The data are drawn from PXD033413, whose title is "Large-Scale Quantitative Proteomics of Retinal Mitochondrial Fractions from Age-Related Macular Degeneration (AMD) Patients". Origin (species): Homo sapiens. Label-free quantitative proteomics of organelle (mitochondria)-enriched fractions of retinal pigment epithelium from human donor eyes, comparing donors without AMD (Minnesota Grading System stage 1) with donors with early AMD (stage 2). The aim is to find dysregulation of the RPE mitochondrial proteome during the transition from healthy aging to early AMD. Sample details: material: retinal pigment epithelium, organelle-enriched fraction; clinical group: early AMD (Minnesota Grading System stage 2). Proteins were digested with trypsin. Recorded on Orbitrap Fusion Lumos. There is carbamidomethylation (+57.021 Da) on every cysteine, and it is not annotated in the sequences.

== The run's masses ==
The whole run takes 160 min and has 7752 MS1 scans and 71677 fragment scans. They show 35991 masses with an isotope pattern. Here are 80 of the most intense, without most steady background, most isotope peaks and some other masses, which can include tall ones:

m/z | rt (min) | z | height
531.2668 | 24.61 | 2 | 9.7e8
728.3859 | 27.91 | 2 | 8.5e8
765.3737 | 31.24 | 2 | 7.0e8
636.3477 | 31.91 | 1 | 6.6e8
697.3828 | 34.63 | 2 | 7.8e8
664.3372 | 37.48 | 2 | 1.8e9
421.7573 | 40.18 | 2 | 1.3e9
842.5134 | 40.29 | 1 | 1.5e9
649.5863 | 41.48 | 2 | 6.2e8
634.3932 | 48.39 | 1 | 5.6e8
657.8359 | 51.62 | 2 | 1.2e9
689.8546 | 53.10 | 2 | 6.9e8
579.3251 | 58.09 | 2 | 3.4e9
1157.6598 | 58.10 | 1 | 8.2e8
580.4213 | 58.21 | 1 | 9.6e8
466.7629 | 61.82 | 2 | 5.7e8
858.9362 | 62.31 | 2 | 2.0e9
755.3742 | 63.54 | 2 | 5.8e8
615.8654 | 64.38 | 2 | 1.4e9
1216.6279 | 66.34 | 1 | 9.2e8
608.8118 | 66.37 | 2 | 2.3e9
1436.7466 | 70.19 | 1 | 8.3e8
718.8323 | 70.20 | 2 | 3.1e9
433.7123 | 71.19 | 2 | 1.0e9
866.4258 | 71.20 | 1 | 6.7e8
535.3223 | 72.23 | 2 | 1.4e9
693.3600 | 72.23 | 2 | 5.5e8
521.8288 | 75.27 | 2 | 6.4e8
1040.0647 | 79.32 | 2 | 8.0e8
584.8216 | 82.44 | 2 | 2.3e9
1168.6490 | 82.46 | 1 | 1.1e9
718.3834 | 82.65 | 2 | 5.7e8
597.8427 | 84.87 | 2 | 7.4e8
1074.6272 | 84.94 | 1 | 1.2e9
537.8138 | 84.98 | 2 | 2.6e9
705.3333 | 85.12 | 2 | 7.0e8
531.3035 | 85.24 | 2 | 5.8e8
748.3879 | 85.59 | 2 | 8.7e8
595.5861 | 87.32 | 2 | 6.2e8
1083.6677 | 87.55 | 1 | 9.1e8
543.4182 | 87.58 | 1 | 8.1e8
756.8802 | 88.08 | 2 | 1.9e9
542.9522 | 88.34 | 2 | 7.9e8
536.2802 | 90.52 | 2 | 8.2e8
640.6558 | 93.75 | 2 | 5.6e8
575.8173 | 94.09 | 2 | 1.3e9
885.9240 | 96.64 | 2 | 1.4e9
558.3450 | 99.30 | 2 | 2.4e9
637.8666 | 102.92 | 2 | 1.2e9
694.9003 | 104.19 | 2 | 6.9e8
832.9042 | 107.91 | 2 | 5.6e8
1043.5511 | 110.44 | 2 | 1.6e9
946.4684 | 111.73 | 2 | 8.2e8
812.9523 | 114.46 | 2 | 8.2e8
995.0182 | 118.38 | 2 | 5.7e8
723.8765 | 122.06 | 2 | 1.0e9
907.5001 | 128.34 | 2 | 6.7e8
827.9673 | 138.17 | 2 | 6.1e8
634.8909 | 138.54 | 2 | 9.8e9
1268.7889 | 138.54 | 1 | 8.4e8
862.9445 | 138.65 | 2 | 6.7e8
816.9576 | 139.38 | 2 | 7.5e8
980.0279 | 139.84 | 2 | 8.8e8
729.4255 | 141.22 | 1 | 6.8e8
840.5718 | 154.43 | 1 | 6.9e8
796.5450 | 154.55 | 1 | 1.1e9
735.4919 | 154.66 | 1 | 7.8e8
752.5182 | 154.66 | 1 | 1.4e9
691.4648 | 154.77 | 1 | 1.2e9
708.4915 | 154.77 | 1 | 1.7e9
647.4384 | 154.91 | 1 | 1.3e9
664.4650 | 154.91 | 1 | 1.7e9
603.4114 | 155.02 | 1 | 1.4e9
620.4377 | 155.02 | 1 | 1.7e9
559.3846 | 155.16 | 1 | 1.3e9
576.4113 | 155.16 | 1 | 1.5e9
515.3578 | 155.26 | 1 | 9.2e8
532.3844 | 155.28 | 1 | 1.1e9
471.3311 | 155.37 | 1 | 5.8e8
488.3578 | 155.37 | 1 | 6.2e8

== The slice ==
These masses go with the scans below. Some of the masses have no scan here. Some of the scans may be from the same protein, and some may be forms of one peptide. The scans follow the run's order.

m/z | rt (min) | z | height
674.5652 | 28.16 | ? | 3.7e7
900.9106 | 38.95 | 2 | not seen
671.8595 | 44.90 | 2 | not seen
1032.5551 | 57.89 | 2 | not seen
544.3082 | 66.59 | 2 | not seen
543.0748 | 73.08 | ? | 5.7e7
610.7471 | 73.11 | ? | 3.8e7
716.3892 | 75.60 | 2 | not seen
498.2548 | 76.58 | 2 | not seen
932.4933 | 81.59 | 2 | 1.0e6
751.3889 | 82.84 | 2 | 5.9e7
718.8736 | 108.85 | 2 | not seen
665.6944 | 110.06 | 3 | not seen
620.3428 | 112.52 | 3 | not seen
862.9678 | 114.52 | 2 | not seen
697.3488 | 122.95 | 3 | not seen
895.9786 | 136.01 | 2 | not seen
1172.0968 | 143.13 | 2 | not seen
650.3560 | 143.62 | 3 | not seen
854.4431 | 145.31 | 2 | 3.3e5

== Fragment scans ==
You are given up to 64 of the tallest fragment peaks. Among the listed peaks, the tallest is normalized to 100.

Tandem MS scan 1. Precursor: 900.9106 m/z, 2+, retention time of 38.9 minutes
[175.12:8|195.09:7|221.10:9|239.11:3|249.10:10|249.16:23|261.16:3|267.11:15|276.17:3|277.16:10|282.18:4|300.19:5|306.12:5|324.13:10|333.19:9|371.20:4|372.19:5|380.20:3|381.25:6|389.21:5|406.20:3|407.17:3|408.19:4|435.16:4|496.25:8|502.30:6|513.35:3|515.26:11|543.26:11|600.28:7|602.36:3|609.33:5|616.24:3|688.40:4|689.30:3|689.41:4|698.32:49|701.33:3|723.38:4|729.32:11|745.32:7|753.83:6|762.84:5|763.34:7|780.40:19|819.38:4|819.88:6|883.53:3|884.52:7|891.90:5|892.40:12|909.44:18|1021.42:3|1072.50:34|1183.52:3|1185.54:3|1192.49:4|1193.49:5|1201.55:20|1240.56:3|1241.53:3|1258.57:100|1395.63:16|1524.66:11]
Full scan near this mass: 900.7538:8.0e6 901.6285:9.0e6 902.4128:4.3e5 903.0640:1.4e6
Top candidate: YLEHGEYEGNLYGTR (prob. 99%)
From: MAGUK p55 subfamily member 2 (MPP2, Q14168)
Labelled peaks: 175.12 = y1, 195.09 = int(HG), 239.11 = int(EH-28), 249.10 = int(EH-18), 249.16 = a2, 267.11 = int(EH), 276.17 = y2, 277.16 = b2, 306.12 = int(EHG-18), 324.13 = int(EHG), 333.19 = y3, 380.20 = int(LEH), 406.20 = b3, 496.25 = y4, 515.26 = a4, 543.26 = b4, 600.28 = b5, 609.33 = y5, 698.32 = y12^2, 723.38 = y6, 729.32 = b6, 753.83 = y13-18^2, 762.84 = y13^2, 763.34 = b13^2, 780.40 = y7, 819.38 = y14^2, 819.88 = y14^2+i, 891.90 = prec-18^2, 892.40 = prec-17^2, 909.44 = y8, 1021.42 = b8, 1072.50 = y9, 1192.49 = b10, 1193.49 = b10+i, 1201.55 = y10, 1240.56 = y11-18, 1258.57 = y11, 1395.63 = y12, 1524.66 = y13

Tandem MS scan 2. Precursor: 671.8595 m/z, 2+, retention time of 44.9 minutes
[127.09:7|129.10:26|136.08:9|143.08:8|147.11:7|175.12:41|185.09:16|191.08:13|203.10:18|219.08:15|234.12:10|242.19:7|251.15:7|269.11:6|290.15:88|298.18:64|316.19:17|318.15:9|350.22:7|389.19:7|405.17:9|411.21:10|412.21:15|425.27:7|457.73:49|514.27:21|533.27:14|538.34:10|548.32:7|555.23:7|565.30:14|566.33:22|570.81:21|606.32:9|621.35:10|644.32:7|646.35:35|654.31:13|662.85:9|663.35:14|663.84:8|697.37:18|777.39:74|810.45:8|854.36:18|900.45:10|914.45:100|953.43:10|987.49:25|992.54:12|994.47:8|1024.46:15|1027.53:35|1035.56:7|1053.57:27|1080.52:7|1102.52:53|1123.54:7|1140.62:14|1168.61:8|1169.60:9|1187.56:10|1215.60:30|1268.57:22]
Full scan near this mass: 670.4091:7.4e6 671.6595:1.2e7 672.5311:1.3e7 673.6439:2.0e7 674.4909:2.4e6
Top candidate: TTLLHMLKDDR (prob. 99%)
From: Small COPII coat GTPase SAR1A (SAR1A, Q9NR31) (or a close relative)
Labelled peaks: 175.12 = y1, 185.09 = b2-18, 203.10 = b2, 251.15 = int(LH), 269.11 = int(HM), 290.15 = y2, 298.18 = b3-18, 316.19 = b3, 405.17 = y3, 457.73 = y7^2, 514.27 = y8^2, 533.27 = y4, 538.34 = a5, 548.32 = b5-18, 566.33 = b5, 570.81 = y9^2, 646.35 = y5, 662.85 = prec-18^2, 663.35 = prec-17^2, 697.37 = b6, 777.39 = y6, 810.45 = b7, 914.45 = y7, 1027.53 = y8, 1035.56 = b9-18, 1053.57 = b9, 1140.62 = y9, 1168.61 = b10
Looks chimeric with: KLDSGGFYITSR, charge 2, m/z 672.35; its peaks: 242.19 = b2, 900.45 = y8, 987.49 = y9, 1102.52 = y10, 1215.60 = y11

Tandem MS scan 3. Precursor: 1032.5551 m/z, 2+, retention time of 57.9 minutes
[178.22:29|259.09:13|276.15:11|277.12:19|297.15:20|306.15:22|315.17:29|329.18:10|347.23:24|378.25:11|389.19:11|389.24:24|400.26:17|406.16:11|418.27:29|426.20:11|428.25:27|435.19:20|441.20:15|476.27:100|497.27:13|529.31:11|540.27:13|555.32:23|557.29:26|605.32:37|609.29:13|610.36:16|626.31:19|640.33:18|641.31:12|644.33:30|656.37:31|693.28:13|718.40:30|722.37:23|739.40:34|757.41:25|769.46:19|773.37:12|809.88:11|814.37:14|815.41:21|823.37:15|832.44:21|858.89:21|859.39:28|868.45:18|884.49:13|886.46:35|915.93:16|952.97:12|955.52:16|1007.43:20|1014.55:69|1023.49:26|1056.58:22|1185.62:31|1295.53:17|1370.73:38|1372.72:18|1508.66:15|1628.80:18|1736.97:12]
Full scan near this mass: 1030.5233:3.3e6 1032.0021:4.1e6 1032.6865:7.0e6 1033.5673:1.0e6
Top candidate: no reliable match

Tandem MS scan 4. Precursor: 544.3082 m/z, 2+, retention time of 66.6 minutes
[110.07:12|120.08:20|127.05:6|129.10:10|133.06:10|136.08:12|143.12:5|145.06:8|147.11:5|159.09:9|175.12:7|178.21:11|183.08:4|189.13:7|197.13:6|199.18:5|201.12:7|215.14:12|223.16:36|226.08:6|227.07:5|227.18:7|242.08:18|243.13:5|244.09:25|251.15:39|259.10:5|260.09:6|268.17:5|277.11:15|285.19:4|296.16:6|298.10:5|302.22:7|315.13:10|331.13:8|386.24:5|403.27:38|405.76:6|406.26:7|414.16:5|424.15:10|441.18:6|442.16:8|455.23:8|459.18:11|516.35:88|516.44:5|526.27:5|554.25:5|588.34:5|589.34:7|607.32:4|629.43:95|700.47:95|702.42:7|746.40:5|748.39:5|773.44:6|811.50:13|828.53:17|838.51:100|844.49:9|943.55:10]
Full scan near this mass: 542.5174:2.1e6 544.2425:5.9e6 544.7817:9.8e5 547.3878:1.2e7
Top candidate: GSDQAIITLR(+14.02) (prob. 90%)
From: Basigin (BSG, P35613)
Labelled peaks: 127.05 = b2-18, 145.06 = b2, 189.13 = y1, 197.13 = int(IT-18), 199.18 = int(II-28), 215.14 = int(IT), 227.18 = int(II), 242.08 = b3-18, 244.09 = int(DQ), 260.09 = b3, 285.19 = y2-17, 302.22 = y2, 315.13 = int(DQA), 331.13 = int(SDQ), 386.24 = y3-17, 403.27 = y3, 405.76 = y7-18^2, 441.18 = b5-18, 442.16 = b5-17, 459.18 = b5, 516.35 = y4, 554.25 = b6-18, 629.43 = y5, 700.47 = y6, 811.50 = y7-17, 828.53 = y7, 943.55 = y8

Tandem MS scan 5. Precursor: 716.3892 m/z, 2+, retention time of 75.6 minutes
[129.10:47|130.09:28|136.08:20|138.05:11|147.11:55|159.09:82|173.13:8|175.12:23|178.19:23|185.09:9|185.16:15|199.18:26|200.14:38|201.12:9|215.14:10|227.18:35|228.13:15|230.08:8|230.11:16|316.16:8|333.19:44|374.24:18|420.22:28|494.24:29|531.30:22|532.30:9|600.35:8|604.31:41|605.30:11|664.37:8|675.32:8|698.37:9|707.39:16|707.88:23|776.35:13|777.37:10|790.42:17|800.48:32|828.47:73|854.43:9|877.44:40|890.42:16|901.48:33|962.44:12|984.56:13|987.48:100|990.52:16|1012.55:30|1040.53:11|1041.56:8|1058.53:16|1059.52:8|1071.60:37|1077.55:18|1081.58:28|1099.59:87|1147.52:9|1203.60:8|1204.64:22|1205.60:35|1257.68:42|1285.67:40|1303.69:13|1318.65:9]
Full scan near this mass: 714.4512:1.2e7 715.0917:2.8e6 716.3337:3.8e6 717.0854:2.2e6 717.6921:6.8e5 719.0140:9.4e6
Top candidate: NLFRPSLPSSWK (prob. 99%)
From: GDH/6PGL endoplasmic bifunctional protein (H6PD, O95479)
Labelled peaks: 129.10 = y1-18, 130.09 = y1-17, 147.11 = y1, 159.09 = W immonium, 173.13 = int(SL-28), 185.09 = int(PS), 200.14 = a2, 201.12 = int(SL), 228.13 = b2, 316.16 = y2-17, 333.19 = y2, 420.22 = y3, 531.30 = b4, 604.31 = y5, 698.37 = b6-17, 707.39 = prec-18^2, 707.88 = prec-17^2, 800.48 = a7, 828.47 = b7, 901.48 = y8, 984.56 = a9, 1012.55 = b9, 1071.60 = a10, 1081.58 = b10-18, 1099.59 = b10, 1204.64 = y10, 1257.68 = a11, 1285.67 = b11

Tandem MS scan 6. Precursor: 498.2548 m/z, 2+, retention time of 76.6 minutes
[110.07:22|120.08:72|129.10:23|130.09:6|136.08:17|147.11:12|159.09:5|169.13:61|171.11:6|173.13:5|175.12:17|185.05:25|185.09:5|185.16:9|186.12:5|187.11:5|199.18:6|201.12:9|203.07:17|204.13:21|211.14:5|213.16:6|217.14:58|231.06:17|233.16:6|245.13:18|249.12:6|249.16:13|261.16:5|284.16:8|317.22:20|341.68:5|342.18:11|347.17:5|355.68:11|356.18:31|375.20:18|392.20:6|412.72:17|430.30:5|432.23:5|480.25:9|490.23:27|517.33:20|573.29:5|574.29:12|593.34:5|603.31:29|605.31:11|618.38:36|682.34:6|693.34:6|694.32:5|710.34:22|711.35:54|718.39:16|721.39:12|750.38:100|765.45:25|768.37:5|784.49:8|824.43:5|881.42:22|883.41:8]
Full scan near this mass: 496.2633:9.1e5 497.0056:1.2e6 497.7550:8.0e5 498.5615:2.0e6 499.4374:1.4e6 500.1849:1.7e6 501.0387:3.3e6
Top candidate: DDFTSIIGK (prob. 99%)
From: NBAS subunit of NRZ tethering complex (NBAS, A2RRP1)
Labelled peaks: 120.08 = F immonium, 129.10 = y1-18, 130.09 = y1-17, 147.11 = y1, 186.12 = y2-18, 187.11 = y2-17, 203.07 = a2, 204.13 = y2, 231.06 = b2, 317.22 = y3, 430.30 = y4, 432.23 = y8-17^2, 517.33 = y5, 618.38 = y6, 765.45 = y7
Looks chimeric with: LMFLDAER, charge 2, m/z 497.75; its peaks: 175.12 = y1, 245.13 = b2, 375.20 = y3, 392.20 = b3, 490.23 = y4, 603.31 = y5, 750.38 = y6

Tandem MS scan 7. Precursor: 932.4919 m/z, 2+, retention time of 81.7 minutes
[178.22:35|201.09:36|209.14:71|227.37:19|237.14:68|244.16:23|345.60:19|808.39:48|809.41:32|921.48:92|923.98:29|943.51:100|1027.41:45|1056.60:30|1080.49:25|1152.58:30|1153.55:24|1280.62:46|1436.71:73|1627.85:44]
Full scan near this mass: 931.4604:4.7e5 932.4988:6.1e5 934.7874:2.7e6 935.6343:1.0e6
Top candidate: HVEGGSAGLIPSQLLEEK (prob. 60%)
From: MAGUK p55 subfamily member 2 (MPP2, Q14168), if the peptide is right
Labelled peaks: 209.14 = a2, 237.14 = b2, 808.39 = b9, 921.48 = b10, 923.98 = prec-17^2, 943.51 = y8, 1056.60 = y9, 1627.85 = y16

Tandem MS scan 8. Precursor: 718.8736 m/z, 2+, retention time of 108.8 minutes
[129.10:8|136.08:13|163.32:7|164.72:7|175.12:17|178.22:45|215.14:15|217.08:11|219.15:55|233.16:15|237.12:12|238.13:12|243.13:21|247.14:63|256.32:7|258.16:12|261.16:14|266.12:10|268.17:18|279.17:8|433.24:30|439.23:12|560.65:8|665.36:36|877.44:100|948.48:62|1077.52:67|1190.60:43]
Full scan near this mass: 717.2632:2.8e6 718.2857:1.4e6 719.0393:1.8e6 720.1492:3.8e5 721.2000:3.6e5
Top candidate: VFIEAPDFETLR (prob. 99%)
From: MAGUK p55 subfamily member 2 (MPP2, Q14168)
Labelled peaks: 175.12 = y1, 215.14 = int(TL), 219.15 = a2, 243.13 = int(IE), 247.14 = b2, 439.23 = y7^2, 665.36 = y5, 877.44 = y7, 948.48 = y8, 1077.52 = y9, 1190.60 = y10

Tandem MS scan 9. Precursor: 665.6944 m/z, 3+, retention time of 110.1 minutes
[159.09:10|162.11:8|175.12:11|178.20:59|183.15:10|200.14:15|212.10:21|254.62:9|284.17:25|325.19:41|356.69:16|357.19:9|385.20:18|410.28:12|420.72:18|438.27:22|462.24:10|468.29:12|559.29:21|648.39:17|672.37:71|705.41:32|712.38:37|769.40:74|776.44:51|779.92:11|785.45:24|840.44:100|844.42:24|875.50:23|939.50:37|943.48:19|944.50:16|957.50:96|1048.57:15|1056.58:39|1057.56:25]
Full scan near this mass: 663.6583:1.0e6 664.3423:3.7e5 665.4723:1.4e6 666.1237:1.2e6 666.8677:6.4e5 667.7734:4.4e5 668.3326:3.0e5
Top candidate: IPNIYAIGDVVAGPM(+15.99)LAHK (prob. 98%)
From: Dihydrolipoyl dehydrogenase, mitochondrial (DLD, P09622)
Labelled peaks: 183.15 = a2, 212.10 = int(PN), 284.17 = y2, 325.19 = b3, 356.69 = y6^2, 385.20 = y7^2, 410.28 = a4, 420.72 = y8^2, 438.27 = b4, 468.29 = y4, 559.29 = int(PNIYA), 672.37 = b6, 705.41 = y7-64, 712.38 = y6, 769.40 = y7, 776.44 = y8-64, 785.45 = b7, 840.44 = y8, 875.50 = y9-64, 939.50 = y9, 957.50 = b9, 1056.58 = b10

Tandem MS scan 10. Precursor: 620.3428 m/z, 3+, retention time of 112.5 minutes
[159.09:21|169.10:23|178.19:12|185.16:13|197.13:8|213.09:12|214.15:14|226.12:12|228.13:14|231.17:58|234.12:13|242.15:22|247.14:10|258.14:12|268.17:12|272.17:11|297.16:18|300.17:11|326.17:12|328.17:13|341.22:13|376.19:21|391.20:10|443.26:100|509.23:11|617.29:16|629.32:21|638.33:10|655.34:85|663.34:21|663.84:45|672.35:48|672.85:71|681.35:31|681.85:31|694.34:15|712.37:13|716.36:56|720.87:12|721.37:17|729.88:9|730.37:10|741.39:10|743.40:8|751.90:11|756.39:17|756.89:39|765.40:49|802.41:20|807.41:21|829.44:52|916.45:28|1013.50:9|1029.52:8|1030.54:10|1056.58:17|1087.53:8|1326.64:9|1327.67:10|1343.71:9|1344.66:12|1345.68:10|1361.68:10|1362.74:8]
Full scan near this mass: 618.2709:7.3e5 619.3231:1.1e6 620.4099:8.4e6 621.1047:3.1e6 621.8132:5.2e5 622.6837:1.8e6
Top candidate: QLVFHIGHGDLGSPAVLV (prob. 80%)
From: GDH/6PGL endoplasmic bifunctional protein (H6PD, O95479), if the peptide is right
Labelled peaks: 214.15 = a2, 231.17 = y2, 242.15 = b2, 258.14 = int(LGS), 268.17 = int(PAV), 341.22 = b3, 629.32 = b12-17^2, 672.35 = b13-18^2, 672.85 = b13-18^2+i, 681.35 = b13^2, 681.85 = b13^2+i, 720.87 = b14-18^2, 721.37 = b14-17^2, 729.88 = b14^2, 730.37 = b14^2+i, 756.39 = b15-18^2, 756.89 = b15-17^2, 765.40 = b15^2, 1087.53 = b10-17, 1344.66 = b13-17, 1361.68 = b13

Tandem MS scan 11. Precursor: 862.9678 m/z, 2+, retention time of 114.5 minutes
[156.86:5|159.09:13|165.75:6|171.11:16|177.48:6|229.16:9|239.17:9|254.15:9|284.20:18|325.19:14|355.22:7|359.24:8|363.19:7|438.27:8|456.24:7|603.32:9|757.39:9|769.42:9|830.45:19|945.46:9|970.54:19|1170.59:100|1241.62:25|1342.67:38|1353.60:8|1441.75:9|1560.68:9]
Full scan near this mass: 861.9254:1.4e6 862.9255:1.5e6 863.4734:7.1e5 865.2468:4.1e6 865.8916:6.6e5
Top candidate: VALVTAPQDLWVEAGR (prob. 90%)
From: Retinal guanylyl cyclase 1 (GUCY2D, Q02846)
Labelled peaks: 159.09 = W immonium, 171.11 = b2, 284.20 = b3, 830.45 = y7, 1170.59 = y10, 1241.62 = y11, 1342.67 = y12, 1441.75 = y13

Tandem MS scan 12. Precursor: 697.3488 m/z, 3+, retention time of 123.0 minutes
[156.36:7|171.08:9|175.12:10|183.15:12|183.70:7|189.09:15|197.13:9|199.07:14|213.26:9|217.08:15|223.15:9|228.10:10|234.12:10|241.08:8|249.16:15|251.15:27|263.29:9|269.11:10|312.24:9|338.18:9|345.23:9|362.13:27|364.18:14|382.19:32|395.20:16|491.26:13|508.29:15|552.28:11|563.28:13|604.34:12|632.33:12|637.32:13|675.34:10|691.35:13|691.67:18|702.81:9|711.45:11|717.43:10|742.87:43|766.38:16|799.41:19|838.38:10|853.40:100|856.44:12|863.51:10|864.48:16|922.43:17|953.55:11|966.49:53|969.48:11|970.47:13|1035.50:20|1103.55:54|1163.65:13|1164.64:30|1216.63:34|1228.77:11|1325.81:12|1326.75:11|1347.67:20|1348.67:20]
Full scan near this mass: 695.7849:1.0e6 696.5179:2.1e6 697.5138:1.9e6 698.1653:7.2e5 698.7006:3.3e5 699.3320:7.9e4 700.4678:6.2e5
Top candidate: ESYILHMIHLSEELGYR (prob. 99%)
From: Phospholipase ABHD3 (ABHD3, Q8WU67)
Labelled peaks: 175.12 = y1, 189.09 = a2, 199.07 = b2-18, 217.08 = b2, 223.15 = int(LH-28), 251.15 = int(LH), 269.11 = int(HM), 338.18 = y2, 362.13 = b3-18, 382.19 = int(LHM), 395.20 = y3, 491.26 = y4-17, 508.29 = y4, 552.28 = y9^2, 691.35 = prec-18^3, 691.67 = prec-17^3, 742.87 = y12^2, 766.38 = y6, 799.41 = y13^2, 853.40 = y7, 966.49 = y8, 969.48 = b8-18, 1103.55 = y9, 1216.63 = y10, 1347.67 = y11, 1348.67 = y11+i

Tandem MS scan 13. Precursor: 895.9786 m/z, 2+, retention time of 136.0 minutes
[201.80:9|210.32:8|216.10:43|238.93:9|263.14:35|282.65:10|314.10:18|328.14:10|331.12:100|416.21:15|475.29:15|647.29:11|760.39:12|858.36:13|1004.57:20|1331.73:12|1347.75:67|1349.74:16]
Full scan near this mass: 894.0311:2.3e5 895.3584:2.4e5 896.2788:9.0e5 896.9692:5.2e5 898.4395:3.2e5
Top candidate: SQDIPFVSTDIINTLK (prob. 90%)
From: Cordon-bleu protein-like 1 (COBLL1, Q53SF7)
Labelled peaks: 216.10 = b2, 314.10 = b3-17, 331.12 = b3, 475.29 = y4, 1004.57 = y9, 1347.75 = y12

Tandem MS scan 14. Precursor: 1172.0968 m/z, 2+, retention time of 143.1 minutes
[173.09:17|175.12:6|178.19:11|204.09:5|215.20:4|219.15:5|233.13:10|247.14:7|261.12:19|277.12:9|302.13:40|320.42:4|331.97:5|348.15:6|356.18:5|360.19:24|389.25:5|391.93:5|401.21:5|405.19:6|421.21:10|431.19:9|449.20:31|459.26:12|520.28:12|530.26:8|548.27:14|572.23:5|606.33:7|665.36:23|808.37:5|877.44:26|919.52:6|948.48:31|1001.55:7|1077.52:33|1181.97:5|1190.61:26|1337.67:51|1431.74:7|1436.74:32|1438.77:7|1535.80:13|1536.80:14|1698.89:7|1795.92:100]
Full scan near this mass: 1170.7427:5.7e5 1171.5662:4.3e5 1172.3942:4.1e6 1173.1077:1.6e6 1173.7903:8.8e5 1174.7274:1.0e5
Relative to scan 8, the neutral mass is about 906.45 Da heavier. The peaks in common include scan 8's y1, y5, y7, y8, y9 and y10.
Top candidate: TAEFVPYVVFIEAPDFETLR (prob. 99%)
From: MAGUK p55 subfamily member 2 (MPP2, Q14168)
Labelled peaks: 173.09 = b2, 175.12 = y1, 219.15 = int(FV-28), 233.13 = int(PY-28), 247.14 = int(FV), 261.12 = int(PY), 277.12 = int(EF), 302.13 = b3, 360.19 = int(VPY), 389.25 = y3, 431.19 = b4-18, 449.20 = b4, 459.26 = int(VPYV), 520.28 = a5, 530.26 = b5-18, 548.27 = b5, 606.33 = int(PYVVF), 665.36 = y5, 877.44 = y7, 948.48 = y8, 1077.52 = y9, 1190.61 = y10, 1337.67 = y11, 1436.74 = y12, 1535.80 = y13, 1536.80 = y13+i, 1795.92 = y15

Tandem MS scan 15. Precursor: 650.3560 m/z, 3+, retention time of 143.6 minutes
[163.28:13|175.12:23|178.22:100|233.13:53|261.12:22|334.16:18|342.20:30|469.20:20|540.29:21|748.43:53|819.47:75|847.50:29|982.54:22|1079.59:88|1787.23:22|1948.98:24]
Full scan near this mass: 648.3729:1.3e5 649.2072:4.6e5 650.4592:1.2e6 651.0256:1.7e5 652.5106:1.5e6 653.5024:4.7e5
Top candidate: IEVVNMLAPYAVFDIVR (prob. 90%)
From: Erlin-1 (ERLIN1, O75477)
Labelled peaks: 175.12 = y1, 233.13 = int(PY-28), 261.12 = int(PY), 342.20 = b3, 540.29 = y9^2, 748.43 = y6, 819.47 = y7, 982.54 = y8, 1079.59 = y9

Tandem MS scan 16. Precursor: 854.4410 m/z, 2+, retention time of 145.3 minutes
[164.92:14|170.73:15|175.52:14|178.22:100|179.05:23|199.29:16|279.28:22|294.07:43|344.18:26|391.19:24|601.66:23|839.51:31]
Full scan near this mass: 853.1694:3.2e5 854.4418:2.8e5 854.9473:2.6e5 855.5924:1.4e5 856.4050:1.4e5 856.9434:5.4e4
Top candidate: NYLPAINGIVFLVDC (prob. 60%)
From: Small COPII coat GTPase SAR1A (SAR1A, Q9NR31) (or a close relative), if the peptide is right
Labelled peaks: 179.05 = y1, 294.07 = y2, 391.19 = b3

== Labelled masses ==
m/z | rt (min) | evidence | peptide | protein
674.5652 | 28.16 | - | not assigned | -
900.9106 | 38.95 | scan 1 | YLEHGEYEGNLYGTR | MPP2
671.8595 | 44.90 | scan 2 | TTLLHMLKDDR | SAR1A (or a close relative)
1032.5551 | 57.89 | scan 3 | not assigned | -
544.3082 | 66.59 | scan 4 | GSDQAIITLR(+14.02) | BSG
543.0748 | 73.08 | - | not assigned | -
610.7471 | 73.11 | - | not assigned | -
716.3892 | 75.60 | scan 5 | NLFRPSLPSSWK | H6PD
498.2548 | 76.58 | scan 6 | DDFTSIIGK | NBAS
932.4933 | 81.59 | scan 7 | HVEGGSAGLIPSQLLEEK (uncertain) | MPP2, if the peptide is right
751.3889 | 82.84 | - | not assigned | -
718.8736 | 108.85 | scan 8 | VFIEAPDFETLR | MPP2
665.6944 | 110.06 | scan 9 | IPNIYAIGDVVAGPM(+15.99)LAHK | DLD
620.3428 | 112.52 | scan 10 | QLVFHIGHGDLGSPAVLV (uncertain) | H6PD, if the peptide is right
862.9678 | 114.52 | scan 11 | VALVTAPQDLWVEAGR | GUCY2D
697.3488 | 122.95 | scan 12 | ESYILHMIHLSEELGYR | ABHD3
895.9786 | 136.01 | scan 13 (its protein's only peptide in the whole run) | SQDIPFVSTDIINTLK | COBLL1 (rests on one peptide)
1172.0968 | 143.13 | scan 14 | TAEFVPYVVFIEAPDFETLR | MPP2
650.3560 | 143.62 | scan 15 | IEVVNMLAPYAVFDIVR | ERLIN1
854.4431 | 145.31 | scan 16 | NYLPAINGIVFLVDC (uncertain) | SAR1A (or a close relative), if the peptide is right

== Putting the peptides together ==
- Scans 1, 8 and 14: 3 peptides of MAGUK p55 subfamily member 2 (MPP2, Q14168). These scans cover residues 440-454 and 482-501 of its 576 residues. Scan 7 may belong here too.